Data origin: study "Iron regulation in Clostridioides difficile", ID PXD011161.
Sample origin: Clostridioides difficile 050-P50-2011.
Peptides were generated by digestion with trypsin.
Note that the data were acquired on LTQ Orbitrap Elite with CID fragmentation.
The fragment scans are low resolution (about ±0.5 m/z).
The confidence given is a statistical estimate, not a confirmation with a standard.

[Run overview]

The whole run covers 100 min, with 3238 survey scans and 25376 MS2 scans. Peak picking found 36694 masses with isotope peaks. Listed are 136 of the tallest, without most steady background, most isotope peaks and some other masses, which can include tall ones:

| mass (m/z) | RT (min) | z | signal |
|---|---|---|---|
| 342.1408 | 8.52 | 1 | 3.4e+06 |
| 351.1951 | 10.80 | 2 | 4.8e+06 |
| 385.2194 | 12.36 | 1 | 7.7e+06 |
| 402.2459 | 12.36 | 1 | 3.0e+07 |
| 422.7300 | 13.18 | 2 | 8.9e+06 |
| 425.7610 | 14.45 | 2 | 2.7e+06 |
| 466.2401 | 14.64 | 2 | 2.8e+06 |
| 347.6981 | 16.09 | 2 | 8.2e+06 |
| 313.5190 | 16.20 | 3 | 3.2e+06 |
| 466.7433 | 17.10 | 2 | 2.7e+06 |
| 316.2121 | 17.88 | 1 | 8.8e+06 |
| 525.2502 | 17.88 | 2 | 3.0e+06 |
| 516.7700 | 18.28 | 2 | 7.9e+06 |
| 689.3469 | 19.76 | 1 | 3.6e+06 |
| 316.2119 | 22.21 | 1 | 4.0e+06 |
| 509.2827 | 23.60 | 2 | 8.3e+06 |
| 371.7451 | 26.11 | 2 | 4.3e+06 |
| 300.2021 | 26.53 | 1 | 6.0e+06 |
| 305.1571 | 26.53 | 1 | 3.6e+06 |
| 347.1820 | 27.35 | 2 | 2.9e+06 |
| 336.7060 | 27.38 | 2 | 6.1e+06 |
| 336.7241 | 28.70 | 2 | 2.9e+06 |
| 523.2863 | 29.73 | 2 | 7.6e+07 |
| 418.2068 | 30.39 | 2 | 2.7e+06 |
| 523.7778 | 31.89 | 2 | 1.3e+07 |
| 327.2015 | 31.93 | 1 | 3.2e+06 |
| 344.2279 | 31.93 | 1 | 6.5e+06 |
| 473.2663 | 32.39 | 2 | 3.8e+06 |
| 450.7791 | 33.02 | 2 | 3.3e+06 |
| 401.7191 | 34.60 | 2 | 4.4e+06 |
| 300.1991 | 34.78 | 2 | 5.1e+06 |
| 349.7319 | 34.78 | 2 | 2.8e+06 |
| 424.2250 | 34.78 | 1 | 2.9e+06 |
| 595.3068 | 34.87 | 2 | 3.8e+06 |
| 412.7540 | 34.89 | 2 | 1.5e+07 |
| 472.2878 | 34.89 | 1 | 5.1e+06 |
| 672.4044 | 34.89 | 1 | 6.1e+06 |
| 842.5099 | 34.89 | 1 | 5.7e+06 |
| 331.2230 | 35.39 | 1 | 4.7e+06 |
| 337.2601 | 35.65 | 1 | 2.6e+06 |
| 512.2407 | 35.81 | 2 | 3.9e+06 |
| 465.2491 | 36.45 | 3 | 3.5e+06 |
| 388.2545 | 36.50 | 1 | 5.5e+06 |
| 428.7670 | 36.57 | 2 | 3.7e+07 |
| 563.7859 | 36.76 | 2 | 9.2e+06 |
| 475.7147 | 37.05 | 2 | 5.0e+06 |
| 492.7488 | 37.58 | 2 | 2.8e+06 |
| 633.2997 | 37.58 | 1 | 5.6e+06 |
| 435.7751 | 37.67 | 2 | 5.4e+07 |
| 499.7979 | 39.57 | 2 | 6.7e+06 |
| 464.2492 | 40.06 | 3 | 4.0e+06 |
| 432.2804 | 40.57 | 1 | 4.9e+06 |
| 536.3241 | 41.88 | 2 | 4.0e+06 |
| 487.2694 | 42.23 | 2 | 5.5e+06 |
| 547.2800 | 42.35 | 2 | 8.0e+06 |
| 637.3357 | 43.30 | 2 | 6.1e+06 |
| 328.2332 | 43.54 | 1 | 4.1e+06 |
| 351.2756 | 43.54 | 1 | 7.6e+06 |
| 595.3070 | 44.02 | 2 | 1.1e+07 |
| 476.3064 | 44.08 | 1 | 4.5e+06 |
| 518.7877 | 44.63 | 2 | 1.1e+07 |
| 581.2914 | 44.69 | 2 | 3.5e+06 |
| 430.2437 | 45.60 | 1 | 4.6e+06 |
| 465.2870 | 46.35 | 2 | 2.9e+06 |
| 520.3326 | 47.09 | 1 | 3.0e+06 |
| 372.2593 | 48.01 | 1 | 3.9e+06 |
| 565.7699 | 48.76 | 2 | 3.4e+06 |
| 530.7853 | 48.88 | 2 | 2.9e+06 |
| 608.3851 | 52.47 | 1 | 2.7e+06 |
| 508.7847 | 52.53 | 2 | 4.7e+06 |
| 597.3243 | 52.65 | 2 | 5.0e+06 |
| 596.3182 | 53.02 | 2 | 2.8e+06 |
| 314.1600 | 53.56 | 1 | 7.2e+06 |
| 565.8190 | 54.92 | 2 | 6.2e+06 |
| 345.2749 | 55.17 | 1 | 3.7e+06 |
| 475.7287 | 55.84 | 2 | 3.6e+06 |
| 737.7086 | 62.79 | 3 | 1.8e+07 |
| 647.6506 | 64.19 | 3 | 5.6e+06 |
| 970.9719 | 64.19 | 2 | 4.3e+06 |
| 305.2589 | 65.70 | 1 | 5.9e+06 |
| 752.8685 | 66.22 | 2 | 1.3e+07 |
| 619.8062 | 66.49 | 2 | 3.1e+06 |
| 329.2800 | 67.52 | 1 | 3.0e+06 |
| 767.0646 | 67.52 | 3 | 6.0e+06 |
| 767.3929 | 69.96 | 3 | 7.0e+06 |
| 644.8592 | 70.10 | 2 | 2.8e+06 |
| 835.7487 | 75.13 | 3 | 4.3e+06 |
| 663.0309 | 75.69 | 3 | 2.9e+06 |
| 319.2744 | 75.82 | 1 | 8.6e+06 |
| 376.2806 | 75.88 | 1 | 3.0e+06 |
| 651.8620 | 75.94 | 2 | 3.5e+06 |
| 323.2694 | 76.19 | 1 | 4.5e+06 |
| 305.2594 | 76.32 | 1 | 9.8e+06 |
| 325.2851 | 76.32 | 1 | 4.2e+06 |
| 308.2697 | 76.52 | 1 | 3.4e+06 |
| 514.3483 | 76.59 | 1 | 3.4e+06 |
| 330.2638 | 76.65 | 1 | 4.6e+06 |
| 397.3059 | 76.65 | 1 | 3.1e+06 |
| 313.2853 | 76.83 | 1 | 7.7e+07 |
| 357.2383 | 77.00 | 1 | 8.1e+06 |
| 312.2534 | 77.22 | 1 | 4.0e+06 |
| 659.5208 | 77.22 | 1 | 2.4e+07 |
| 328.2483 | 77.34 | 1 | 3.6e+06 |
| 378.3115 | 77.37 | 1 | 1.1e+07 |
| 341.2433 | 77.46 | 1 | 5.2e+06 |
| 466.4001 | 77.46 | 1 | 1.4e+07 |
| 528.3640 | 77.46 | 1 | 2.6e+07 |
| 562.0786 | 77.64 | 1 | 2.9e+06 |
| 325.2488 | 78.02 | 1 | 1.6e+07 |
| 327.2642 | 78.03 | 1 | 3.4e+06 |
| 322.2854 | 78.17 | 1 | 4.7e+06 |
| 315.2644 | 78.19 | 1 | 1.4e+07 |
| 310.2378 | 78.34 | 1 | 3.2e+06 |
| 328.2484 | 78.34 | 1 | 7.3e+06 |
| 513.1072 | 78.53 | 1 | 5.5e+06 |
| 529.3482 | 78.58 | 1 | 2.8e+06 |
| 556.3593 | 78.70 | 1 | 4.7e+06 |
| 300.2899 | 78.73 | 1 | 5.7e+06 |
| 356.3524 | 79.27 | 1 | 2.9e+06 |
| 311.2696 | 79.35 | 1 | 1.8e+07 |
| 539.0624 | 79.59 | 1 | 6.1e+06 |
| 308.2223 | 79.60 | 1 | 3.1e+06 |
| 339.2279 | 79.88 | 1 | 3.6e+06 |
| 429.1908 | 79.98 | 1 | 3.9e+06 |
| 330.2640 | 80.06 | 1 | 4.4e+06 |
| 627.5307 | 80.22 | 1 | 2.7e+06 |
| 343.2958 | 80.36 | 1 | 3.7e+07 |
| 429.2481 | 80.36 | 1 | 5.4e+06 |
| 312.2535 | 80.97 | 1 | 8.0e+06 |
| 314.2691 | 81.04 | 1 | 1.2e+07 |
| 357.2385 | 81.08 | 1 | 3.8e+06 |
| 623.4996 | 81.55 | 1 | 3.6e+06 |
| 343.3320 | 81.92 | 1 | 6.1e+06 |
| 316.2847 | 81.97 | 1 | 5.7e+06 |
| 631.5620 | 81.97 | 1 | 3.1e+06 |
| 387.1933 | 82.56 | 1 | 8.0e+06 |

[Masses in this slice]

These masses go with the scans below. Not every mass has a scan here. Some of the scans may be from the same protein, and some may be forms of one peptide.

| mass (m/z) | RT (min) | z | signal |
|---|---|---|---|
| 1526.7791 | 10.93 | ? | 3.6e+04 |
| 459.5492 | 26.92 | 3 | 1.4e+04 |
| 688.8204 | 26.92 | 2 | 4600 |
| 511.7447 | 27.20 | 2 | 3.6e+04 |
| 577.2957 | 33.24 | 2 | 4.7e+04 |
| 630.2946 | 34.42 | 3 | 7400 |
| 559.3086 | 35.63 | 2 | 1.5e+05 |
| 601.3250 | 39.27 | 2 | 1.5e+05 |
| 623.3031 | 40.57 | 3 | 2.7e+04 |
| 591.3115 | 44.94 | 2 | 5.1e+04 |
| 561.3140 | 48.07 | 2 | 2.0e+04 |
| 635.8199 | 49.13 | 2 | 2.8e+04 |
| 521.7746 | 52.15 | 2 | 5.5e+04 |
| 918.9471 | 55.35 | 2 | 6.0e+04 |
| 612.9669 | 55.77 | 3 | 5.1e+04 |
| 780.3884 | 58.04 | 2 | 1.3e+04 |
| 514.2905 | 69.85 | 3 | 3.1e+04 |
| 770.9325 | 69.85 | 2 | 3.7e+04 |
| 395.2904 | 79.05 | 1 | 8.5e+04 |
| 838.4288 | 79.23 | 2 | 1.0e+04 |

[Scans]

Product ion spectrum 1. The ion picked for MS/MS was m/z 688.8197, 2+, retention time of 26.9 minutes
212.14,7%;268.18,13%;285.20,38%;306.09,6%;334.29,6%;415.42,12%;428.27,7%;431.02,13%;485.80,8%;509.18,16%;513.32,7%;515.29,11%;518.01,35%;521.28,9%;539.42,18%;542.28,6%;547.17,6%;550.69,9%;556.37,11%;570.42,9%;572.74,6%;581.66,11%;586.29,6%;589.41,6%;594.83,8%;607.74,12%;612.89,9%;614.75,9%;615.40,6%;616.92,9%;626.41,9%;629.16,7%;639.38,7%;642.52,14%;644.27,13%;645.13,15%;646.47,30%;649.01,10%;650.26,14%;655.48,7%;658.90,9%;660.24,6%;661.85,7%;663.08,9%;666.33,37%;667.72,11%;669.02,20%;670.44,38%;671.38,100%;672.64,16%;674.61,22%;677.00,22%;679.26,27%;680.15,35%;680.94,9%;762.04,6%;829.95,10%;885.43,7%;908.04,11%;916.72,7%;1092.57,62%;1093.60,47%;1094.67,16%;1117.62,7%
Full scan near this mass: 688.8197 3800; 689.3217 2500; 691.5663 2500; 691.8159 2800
Annotated peaks:
mz,ion
1092.57,y10
615.40,y11++ +H
285.20,b2 +FH
885.43,b8
589.41,y5-H2O
655.48,a6
680.15,parent-H2O++
1093.60,y10 isotope
Ranking:
* FHPITSSDESEK | fairly confident, 90%

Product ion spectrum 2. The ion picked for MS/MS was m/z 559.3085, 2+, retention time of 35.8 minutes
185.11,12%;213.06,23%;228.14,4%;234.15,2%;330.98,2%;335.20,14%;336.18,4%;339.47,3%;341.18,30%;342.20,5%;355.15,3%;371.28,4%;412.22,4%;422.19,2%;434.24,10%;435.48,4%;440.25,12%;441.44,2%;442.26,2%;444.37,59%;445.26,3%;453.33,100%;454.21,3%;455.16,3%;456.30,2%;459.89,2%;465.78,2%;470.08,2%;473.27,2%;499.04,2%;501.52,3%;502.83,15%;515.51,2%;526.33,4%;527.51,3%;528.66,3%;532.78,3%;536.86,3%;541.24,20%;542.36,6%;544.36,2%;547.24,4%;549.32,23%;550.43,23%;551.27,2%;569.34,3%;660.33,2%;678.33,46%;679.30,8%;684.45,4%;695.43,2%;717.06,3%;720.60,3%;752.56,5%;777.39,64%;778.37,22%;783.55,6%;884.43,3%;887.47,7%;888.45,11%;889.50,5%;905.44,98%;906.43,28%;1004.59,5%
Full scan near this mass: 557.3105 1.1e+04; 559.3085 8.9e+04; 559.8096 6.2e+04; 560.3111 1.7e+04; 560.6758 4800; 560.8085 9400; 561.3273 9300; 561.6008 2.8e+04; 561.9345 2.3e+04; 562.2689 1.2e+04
Annotated peaks:
mz,ion
234.15,y2 +SK
335.20,y3 +T
434.24,y4 +V
549.32,y5 +D
678.33,y6 +E
777.39,y7 +V
905.44,y8 +Q
453.33,y8++
1004.59,y9 +V
502.83,y9++
213.06,b2 +IV
341.18,b3 +Q
440.25,b4 +V
569.34,b5 +E
684.45,b6 +D
783.55,b7 +V
884.43,b8 +T
660.33,y6-H2O
887.47,y8-H2O
888.45,y8-NH3
444.37,y8-H2O++
422.19,b4-H2O
185.11,a2
412.22,a4
541.24,a5
550.43,parent-H2O++
441.44,b4 isotope
679.30,y6 isotope
778.37,y7 isotope
889.50,y8-NH3 isotope
906.43,y8 isotope
Ranking:
* IVQVEDVTSK | confident, 99%

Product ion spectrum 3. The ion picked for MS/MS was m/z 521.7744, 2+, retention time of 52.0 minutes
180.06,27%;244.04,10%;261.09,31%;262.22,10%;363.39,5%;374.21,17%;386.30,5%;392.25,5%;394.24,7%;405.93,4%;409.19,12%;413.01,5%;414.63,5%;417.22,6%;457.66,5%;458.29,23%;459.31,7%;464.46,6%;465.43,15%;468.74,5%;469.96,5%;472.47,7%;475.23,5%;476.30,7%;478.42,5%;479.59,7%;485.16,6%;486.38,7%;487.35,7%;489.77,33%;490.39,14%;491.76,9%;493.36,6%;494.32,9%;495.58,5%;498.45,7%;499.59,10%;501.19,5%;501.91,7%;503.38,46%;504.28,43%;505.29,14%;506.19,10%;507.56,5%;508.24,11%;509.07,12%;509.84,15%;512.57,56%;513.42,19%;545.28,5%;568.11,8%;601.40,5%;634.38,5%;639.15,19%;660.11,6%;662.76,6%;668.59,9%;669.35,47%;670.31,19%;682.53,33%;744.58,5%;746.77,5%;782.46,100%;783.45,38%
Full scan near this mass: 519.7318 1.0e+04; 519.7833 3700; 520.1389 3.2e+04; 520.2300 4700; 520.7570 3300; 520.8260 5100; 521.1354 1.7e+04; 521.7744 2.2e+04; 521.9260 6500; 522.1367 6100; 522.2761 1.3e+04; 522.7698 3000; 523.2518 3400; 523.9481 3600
Annotated peaks:
mz,ion
409.19,y3 +M[+15.9949]SR
669.35,y5 +FI
782.46,y6 +I
465.43,y7++ +M[+15.9949]
261.09,b2 +LM[+15.9949]
374.21,b3 +I
634.38,b5 +FI
512.57,parent-H2O++
670.31,y5 isotope
783.45,y6 isotope
Ranking:
* LM[+15.9949]IFIM[+15.9949]SR | leaning, 65%

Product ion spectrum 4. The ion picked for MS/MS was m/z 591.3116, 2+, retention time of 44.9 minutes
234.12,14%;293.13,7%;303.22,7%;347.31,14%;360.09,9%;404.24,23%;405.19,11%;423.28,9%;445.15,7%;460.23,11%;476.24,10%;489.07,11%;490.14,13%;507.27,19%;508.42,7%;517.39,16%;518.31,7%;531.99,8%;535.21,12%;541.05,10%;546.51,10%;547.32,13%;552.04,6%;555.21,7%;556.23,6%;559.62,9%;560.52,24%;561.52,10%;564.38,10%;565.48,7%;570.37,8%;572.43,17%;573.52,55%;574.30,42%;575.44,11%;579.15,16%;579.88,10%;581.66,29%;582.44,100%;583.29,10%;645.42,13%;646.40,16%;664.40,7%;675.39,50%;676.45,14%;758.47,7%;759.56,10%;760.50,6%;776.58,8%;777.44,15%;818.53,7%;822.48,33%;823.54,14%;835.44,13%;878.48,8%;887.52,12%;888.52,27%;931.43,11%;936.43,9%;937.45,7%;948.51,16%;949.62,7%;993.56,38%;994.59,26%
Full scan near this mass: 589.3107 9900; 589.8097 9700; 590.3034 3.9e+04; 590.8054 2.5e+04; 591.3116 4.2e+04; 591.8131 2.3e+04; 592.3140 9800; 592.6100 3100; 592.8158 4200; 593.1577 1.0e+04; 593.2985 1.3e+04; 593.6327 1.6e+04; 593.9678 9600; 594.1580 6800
Annotated peaks:
mz,ion
234.12,y2 +SK
347.31,y3 +I
675.39,y6 +TNI
822.48,y7 +F
936.43,y8 +N
993.56,y9 +G
541.05,y10++ +S
360.09,b4
507.27,b5 +F
835.44,b8 +TNI
948.51,b9 +I
490.14,b5-NH3
818.53,b8-NH3
931.43,b9-NH3
582.44,parent-H2O++
508.42,b5 isotope
676.45,y6 isotope
823.54,y7 isotope
949.62,b9 isotope
994.59,y9 isotope
Ranking:
* TSGNFTNIISK | confident, 99%

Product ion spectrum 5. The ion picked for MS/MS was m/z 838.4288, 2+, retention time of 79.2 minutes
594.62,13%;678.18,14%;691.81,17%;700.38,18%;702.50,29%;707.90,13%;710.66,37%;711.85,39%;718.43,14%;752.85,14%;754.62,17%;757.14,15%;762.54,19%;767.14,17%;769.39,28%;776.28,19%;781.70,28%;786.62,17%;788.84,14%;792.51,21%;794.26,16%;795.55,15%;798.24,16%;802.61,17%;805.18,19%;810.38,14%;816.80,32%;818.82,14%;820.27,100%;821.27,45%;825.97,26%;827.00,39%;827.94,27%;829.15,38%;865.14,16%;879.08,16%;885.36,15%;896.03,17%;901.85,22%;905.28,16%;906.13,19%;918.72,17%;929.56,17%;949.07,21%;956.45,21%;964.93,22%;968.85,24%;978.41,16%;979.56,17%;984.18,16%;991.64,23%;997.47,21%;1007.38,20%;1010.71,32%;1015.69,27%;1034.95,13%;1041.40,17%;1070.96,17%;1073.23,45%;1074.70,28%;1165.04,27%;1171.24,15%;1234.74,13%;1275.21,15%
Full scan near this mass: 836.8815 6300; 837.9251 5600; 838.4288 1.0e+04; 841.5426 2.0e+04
Annotated peaks: none
Ranking: no peptide assigned

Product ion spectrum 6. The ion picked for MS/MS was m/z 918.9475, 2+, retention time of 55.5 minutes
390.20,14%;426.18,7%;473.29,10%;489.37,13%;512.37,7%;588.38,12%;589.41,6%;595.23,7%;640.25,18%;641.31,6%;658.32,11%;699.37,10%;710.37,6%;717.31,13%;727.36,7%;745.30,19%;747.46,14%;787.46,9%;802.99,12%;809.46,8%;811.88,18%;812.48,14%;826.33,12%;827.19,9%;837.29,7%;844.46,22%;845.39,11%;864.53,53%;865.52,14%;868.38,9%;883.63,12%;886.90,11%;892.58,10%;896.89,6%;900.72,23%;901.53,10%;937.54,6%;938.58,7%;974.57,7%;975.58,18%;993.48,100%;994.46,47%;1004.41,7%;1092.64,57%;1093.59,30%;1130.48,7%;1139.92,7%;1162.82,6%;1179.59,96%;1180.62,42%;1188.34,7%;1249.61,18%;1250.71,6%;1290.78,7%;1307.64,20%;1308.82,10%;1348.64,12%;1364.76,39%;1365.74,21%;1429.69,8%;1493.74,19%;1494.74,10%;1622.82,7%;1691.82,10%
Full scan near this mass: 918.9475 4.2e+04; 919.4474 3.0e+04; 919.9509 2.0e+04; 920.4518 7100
Annotated peaks:
mz,ion
390.20,y4
489.37,y5 +V
588.38,y6 +V
864.53,y8 +FE
993.48,y9 +E
1092.64,y10 +V
1179.59,y11 +S
1307.64,y12 +Q
1364.76,y13 +G
1493.74,y14 +E
747.46,y14++
1622.82,y15 +E
811.88,y15++
868.38,y16++ +L
473.29,b4
658.32,b6 +GQ
745.30,b7 +S
844.46,b8 +V
1249.61,b11 +EFE
1348.64,b12 +V
699.37,y7-H2O
975.58,y9-H2O
1290.78,y12-NH3
802.99,y15-H2O++
512.37,b5-H2O
640.25,b6-H2O
727.36,b7-H2O
1429.69,b13-H2O
717.31,y7 or a7
589.41,y6 isotope
845.39,b8 isotope
865.52,y8 isotope
994.46,y9 isotope
1093.59,y10 isotope
1180.62,y11 isotope
1250.71,b11 isotope
1308.82,y12 isotope
1365.74,y13 isotope
1494.74,y14 isotope
Ranking:
* TLEEGQSVEFEVVDGAK | confident, 99%

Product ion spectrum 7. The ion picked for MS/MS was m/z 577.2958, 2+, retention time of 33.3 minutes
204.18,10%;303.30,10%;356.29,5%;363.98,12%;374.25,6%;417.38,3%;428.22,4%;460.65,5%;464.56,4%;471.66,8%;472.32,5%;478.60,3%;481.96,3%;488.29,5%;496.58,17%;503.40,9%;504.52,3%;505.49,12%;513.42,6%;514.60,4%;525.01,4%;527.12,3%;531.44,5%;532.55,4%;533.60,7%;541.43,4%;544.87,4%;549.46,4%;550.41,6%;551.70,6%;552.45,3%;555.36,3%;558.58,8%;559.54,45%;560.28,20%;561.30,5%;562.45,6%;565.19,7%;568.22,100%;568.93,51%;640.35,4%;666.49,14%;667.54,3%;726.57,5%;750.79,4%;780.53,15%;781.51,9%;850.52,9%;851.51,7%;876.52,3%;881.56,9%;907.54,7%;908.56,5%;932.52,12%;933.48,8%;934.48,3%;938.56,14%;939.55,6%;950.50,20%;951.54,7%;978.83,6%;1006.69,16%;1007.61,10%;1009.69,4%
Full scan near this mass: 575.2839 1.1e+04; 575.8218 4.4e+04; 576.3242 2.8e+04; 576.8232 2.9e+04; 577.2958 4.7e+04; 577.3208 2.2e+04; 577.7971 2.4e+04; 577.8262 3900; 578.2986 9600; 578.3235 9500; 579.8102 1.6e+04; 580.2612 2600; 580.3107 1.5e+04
Annotated peaks:
mz,ion
204.18,y2 +GK
303.30,y3 +V
503.40,y5 +SL
666.49,y6 +Y
780.53,y7 +N
881.56,y8 +T
938.56,y9 +G
1009.69,y10 +A
505.49,y10++
374.25,b5
488.29,b6 +N
851.51,b9 +YSL
950.50,b10 +V
496.58,y10-H2O++
356.29,b5-H2O
932.52,b10-H2O
568.22,parent-H2O++
504.52,y5 isotope
667.54,y6 isotope
781.51,y7 isotope
939.55,y9 isotope
951.54,b10 isotope
Ranking:
* SGAGTNYSLVGK | confident, 99%

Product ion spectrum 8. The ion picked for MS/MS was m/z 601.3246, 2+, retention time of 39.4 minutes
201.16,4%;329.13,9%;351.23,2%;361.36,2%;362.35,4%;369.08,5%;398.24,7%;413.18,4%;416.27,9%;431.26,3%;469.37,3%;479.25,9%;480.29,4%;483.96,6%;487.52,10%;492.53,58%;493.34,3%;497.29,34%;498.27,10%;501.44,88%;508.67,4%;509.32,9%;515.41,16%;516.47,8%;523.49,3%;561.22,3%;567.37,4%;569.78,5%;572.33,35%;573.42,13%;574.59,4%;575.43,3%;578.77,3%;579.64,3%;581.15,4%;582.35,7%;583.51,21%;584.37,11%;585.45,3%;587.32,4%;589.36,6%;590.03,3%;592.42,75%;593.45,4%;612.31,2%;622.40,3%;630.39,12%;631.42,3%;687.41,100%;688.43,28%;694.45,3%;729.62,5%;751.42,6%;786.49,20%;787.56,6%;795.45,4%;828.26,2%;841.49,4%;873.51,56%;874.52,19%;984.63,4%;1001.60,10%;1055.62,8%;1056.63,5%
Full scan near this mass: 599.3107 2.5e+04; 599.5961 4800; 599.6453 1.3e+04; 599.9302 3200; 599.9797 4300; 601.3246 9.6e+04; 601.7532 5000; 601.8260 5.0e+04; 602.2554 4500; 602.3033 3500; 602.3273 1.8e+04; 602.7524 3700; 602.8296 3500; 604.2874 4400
Annotated peaks:
mz,ion
361.36,y3 +TLK
572.33,y5 +PN
687.41,y6 +D
786.49,y7 +V
873.51,y8 +S
1001.60,y9 +Q
501.44,y9++
201.16,b2 +SL
329.13,b3 +Q
416.27,b4 +S
515.41,b5 +V
630.39,b6 +D
841.49,b8 +PN
1055.62,b10 +TL
984.63,y9-NH3
492.53,y9-H2O++
398.24,b4-H2O
497.29,b5-H2O
612.31,b6-H2O
592.42,parent-H2O++
573.42,y5 isotope
631.42,b6 isotope
688.43,y6 isotope
787.56,y7 isotope
874.52,y8 isotope
1056.63,b10 isotope
Ranking:
* SLQSVDPNTLK | confident, 99%

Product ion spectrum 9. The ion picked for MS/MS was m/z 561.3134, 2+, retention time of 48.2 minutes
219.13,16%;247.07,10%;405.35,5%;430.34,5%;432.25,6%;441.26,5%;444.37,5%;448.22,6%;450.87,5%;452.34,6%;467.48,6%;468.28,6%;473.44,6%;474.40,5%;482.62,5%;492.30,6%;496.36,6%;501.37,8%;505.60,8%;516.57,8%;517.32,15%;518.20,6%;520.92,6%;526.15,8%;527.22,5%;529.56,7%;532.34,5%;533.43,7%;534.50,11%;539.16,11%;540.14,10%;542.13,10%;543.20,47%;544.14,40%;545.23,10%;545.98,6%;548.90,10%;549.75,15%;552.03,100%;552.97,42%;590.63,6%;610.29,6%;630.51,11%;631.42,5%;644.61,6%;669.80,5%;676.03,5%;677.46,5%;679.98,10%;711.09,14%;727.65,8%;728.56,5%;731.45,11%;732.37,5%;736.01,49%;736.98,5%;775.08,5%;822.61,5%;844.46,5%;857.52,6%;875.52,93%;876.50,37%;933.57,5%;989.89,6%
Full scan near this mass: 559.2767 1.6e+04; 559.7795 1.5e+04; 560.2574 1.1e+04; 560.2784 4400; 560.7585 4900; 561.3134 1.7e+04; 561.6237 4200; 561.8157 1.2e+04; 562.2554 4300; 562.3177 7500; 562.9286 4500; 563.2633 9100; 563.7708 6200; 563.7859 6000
Annotated peaks:
mz,ion
517.32,y4
630.51,y5 +L
731.45,y6 +T
875.52,y8 +GS
247.07,b2 +FV
492.30,b5 +GST
857.52,y8-H2O
844.46,b8-H2O
219.13,a2
552.03,parent-H2O++
518.20,y4 isotope
631.42,y5 isotope
732.37,y6 isotope
876.50,y8 isotope
Ranking:
* FVGSTLEQLK | fairly confident, 90%

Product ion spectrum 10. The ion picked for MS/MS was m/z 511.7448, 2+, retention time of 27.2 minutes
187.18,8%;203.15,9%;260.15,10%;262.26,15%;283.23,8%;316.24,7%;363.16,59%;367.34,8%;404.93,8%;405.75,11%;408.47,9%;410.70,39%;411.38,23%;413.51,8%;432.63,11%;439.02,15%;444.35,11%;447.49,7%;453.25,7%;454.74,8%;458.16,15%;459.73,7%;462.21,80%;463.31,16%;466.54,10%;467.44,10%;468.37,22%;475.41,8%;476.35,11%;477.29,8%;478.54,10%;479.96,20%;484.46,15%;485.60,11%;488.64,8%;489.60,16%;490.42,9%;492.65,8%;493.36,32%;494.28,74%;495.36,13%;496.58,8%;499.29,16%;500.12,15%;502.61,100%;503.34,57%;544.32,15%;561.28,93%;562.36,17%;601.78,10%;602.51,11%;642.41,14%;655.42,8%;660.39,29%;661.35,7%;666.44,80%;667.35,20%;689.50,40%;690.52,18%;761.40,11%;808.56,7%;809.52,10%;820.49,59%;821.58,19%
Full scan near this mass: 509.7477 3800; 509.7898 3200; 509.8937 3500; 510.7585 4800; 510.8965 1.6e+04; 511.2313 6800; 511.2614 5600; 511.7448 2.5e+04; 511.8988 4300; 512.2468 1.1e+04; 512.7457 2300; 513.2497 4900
Annotated peaks:
mz,ion
262.26,y2 +DK
363.16,y3 +T
689.50,y6 +QVV
820.49,y7 +M
410.70,y7++
468.37,y8++ +D
203.15,b2 +SD
660.39,b6
761.40,b7 +T
316.24,b3-H2O
642.41,b6-H2O
444.35,b4-H2O or y4-H2O
462.21,y4 or b4
544.32,b5-NH3 or y5-NH3
561.28,y5 or b5
502.61,parent-H2O++
661.35,b6 isotope
690.52,y6 isotope
821.58,y7 isotope
Ranking:
* SDMQVVTDK | confident, 99%

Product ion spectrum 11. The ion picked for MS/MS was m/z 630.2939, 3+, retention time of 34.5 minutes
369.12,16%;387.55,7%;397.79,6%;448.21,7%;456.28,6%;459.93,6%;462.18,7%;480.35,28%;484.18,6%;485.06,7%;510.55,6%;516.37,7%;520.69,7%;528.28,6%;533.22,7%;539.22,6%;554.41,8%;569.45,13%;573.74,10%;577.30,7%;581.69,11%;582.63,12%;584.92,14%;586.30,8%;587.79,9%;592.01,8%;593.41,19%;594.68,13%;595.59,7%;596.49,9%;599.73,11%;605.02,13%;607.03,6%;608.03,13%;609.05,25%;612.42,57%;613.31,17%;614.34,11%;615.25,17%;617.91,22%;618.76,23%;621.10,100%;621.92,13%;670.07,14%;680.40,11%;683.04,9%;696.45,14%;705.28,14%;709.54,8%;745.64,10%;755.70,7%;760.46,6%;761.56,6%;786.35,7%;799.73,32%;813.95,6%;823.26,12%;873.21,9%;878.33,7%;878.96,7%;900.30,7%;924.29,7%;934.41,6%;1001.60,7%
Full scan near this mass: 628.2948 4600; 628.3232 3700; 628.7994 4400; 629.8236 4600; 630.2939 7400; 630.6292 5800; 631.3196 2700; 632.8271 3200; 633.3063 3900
Annotated peaks:
mz,ion
593.41,y5
680.40,y6 +S
670.07,y12++
799.73,y15++ +STA
587.79,y16+++ +Y
596.49,b12-H2O++
480.35,y4 or b5
696.45,b14-H2O++ or y13-H2O++
705.28,y13++ or b14++
Ranking:
* AGYSTAKDEN[+0.9840]GNSIYAAR | fairly confident, 85%
* AGYSTAKDENGN[+0.9840]SIYAAR | doubtful, 5%

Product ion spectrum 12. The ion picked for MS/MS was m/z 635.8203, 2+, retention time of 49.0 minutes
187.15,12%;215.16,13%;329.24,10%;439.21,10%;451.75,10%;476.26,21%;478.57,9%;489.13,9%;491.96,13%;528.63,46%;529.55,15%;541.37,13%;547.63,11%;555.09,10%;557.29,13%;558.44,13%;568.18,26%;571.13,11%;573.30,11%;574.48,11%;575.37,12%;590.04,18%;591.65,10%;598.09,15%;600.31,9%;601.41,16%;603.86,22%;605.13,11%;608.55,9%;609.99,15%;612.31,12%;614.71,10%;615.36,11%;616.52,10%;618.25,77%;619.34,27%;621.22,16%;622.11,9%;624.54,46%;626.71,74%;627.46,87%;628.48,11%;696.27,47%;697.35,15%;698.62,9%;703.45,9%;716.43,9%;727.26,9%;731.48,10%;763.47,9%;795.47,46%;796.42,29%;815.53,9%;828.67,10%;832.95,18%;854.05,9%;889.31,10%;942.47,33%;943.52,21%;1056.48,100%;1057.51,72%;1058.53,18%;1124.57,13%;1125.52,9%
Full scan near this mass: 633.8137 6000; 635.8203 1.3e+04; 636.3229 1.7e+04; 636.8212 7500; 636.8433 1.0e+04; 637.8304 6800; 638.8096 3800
Annotated peaks:
mz,ion
439.21,y3 +EYK
568.18,y4 +E
696.27,y5 +Q
795.47,y6 +V
942.47,y7 +F
1056.48,y8 +N
528.63,y8++
215.16,b2 +TL
329.24,b3 +N
476.26,b4 +F
575.37,b5 +V
703.45,b6 +Q
1124.57,b9 +EEY
557.29,b5-H2O
187.15,a2
626.71,parent-H2O++
697.35,y5 isotope
796.42,y6 isotope
943.52,y7 isotope
1057.51,y8 isotope
1125.52,b9 isotope
Ranking:
* TLNFVQEEYK | confident, 99%

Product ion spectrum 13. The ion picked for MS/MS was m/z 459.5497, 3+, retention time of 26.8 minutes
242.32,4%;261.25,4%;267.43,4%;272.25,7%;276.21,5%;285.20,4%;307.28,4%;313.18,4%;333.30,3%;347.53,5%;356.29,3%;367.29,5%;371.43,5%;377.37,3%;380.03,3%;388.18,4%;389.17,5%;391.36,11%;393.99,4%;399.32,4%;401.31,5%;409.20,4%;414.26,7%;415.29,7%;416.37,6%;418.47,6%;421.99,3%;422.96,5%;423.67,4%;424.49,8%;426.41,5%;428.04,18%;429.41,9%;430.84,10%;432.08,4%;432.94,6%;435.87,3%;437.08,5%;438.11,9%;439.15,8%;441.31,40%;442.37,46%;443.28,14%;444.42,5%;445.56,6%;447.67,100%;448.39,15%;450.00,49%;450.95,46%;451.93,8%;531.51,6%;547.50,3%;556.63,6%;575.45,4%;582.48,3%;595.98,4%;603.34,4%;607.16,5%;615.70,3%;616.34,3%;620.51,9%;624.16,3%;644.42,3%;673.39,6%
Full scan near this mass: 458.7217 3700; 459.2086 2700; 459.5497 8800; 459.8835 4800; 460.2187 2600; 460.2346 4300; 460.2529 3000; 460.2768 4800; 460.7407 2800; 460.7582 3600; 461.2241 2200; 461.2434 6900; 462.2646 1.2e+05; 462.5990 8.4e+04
Annotated peaks:
mz,ion
276.21,y2 +EK
391.36,y7++
285.20,b2 +FH
Ranking:
* FHPITSSDESEK | fairly confident, 90%

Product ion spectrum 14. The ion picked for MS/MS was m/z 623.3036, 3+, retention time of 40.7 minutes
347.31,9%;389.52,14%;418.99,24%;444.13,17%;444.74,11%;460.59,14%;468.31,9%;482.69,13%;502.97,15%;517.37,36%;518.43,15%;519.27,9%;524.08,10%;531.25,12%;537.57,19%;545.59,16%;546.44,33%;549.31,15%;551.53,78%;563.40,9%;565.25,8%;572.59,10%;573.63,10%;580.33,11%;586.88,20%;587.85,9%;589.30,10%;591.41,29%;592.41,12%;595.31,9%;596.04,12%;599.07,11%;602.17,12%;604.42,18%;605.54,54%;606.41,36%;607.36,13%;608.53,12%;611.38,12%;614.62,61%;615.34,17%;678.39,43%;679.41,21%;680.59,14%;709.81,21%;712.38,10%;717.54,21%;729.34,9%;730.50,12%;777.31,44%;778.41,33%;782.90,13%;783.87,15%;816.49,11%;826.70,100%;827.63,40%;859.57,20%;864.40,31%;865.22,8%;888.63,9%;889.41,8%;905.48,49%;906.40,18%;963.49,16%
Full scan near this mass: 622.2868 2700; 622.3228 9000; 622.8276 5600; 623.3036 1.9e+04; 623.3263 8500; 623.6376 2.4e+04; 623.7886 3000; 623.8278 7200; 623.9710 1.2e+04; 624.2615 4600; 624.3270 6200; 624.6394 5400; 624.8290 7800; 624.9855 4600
Compared with scan 2, this peptide measures about 750.29 Da heavier. The peaks in common include that scan's y5, y6, y7, y8 and y9++. Shifted by that mass: that scan's b2 to 963.49 (b9 here).
Annotated peaks:
mz,ion
549.31,y5
678.39,y6 +E
777.31,y7 +V
905.48,y8 +Q
502.97,y9++ +V
782.90,y14++
826.70,y15++ +S
551.53,y15+++
864.40,b8
963.49,b9 +V
546.44,b10++ +Q
596.04,b11++ +V
679.41,y6 isotope
865.22,b8 isotope
906.40,y8 isotope
Ranking:
* SESM[+15.9949]GDKIVQVEDVTSK | confident, 99%

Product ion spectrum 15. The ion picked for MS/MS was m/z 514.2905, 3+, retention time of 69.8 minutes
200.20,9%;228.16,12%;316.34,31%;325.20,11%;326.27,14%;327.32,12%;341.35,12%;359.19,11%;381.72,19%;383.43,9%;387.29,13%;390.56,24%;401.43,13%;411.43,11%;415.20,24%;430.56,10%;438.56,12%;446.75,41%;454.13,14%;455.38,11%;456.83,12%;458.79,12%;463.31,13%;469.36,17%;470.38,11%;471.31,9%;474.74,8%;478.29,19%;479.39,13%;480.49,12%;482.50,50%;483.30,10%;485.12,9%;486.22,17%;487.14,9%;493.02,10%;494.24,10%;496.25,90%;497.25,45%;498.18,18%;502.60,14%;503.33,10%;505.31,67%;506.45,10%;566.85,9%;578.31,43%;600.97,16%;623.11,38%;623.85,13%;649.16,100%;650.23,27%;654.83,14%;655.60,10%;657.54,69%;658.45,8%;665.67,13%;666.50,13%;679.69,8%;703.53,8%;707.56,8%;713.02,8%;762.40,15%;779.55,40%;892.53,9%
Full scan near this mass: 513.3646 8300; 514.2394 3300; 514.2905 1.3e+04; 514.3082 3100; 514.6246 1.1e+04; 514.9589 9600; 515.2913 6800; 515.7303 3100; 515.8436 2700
Annotated peaks:
mz,ion
578.31,y5
649.16,y6 +A
762.40,y7 +I
600.97,y11++
657.54,y12++ +I
228.16,b2 +NI
341.35,b3 +I
666.50,b6 +PVE
779.55,b7 +L
390.56,b7++
892.53,b8 +I
446.75,b8++
482.50,b9++ +A
200.20,a2
650.23,y6 isotope
Ranking:
* NIIPVELIAENTSK | confident, 99%

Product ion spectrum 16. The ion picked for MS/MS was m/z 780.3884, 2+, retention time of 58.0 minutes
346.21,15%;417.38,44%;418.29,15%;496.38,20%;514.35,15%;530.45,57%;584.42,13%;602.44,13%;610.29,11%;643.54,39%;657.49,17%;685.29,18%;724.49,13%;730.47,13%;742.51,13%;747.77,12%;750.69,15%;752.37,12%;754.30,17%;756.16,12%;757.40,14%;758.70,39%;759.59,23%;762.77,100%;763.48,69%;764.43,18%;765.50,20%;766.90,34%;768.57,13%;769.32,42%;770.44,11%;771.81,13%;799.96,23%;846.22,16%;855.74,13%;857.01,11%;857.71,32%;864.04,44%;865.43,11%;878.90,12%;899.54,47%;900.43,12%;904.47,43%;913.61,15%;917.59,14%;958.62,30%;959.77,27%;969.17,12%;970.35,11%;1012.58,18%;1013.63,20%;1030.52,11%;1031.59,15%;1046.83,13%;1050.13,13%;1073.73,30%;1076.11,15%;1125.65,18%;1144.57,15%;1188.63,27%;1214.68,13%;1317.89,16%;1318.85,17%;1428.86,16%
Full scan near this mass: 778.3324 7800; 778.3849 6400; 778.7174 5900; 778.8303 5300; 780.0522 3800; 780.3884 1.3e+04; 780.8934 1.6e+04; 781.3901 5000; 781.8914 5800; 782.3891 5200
Annotated peaks:
mz,ion
346.21,y4
417.38,y5 +A
530.45,y6 +I
643.54,y7 +I
742.51,y8 +V
857.71,y9 +D
958.62,y10 +T
1073.73,y11 +D
1188.63,y12 +D
1317.89,y13 +E
602.44,b5
917.59,b8 +TDV
1030.52,b9 +I
1214.68,b11 +IA
584.42,b5-H2O
685.29,b6-H2O
899.54,b8-H2O
1012.58,b9-H2O
1125.65,b10-H2O
418.29,y5 isotope
900.43,b8-H2O isotope
Ranking:
* EIEDDTDVIIAAAGK | fairly confident, 90%

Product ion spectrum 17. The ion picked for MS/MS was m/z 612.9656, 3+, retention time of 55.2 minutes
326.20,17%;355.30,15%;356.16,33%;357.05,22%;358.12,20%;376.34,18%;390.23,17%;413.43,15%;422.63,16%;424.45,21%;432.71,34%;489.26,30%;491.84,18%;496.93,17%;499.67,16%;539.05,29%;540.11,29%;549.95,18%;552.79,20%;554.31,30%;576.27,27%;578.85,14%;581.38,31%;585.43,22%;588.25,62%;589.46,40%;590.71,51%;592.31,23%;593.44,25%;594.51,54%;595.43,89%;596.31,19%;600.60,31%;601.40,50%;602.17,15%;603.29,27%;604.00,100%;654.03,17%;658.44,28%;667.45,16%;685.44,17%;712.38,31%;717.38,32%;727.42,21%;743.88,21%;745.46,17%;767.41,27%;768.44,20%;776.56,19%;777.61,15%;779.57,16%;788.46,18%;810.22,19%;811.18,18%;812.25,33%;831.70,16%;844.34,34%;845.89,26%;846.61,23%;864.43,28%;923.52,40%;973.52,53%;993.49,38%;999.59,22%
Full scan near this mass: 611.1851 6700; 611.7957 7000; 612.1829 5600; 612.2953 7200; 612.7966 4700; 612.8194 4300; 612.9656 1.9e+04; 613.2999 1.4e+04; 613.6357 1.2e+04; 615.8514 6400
Same neutral mass as scan 6, in a different charge state and at about the same time. Recurring here: scan 6's b8, y4, y5, y6, y8, y9 and y15++.
Annotated peaks:
mz,ion
390.23,y4
489.26,y5 +V
588.25,y6 +V
717.38,y7 +E
864.43,y8 +F
432.71,y8++
993.49,y9 +E
590.71,y11++ +SV
812.25,y15++
844.34,b8
422.63,b8++
973.52,b9 +E
845.89,b16++
326.20,b3-H2O
Ranking:
* TLEEGQSVEFEVVDGAK | confident, 99%

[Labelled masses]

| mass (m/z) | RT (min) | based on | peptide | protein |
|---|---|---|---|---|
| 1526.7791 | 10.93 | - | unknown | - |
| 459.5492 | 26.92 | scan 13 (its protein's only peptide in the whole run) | FHPITSSDESEK | Magnesium transport protein MgtC (A0A9X8RME9) (rests on one peptide) |
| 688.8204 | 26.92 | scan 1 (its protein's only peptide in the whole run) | FHPITSSDESEK | Magnesium transport protein MgtC (A0A9X8RME9) (rests on one peptide) |
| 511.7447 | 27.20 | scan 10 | SDMQVVTDK | Nitroreductase family (A0A031WG42) |
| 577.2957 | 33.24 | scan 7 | SGAGTNYSLVGK | pgdS |
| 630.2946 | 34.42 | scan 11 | AGYSTAKDEN[+0.9840]GNSIYAAR (site uncertain) | Cell wall hydrolase (A0AB74R0U8) |
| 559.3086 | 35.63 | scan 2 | IVQVEDVTSK | 5-bromo-4-chloroindolyl phosphate hydrolysis protein (A0A346UT56) |
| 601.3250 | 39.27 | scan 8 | SLQSVDPNTLK | Membrane protein (A0AAX3H1T9) |
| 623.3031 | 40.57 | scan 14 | SESM[+15.9949]GDKIVQVEDVTSK | 5-bromo-4-chloroindolyl phosphate hydrolysis protein (A0A346UT56) |
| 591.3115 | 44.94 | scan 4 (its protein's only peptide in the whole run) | TSGNFTNIISK | Membrane protein (A0AAX3GVA1) (rests on one peptide) |
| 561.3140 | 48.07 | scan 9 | FVGSTLEQLK | glyS |
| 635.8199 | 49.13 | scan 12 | TLNFVQEEYK | mreC |
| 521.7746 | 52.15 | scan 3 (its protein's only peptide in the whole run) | LM[+15.9949]IFIM[+15.9949]SR (uncertain) | feuB, if the peptide is right (rests on one peptide) |
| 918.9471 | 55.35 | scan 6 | TLEEGQSVEFEVVDGAK | cspB |
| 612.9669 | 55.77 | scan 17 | TLEEGQSVEFEVVDGAK | cspB |
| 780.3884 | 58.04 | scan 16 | EIEDDTDVIIAAAGK | purE |
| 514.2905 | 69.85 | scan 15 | NIIPVELIAENTSK | 5-bromo-4-chloroindolyl phosphate hydrolysis protein (A0A346UT56) |
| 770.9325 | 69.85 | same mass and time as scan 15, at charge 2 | NIIPVELIAENTSK | 5-bromo-4-chloroindolyl phosphate hydrolysis protein (A0A346UT56) |
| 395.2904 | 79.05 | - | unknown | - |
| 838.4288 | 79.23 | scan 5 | unknown | - |

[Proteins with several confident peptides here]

- Scans 2, 14 and 15: 3 peptides of 5-bromo-4-chloroindolyl phosphate hydrolysis protein (NCTC13307_03076, A0A346UT56). These scans cover residues 93-106 and 190-206 of its 306 residues.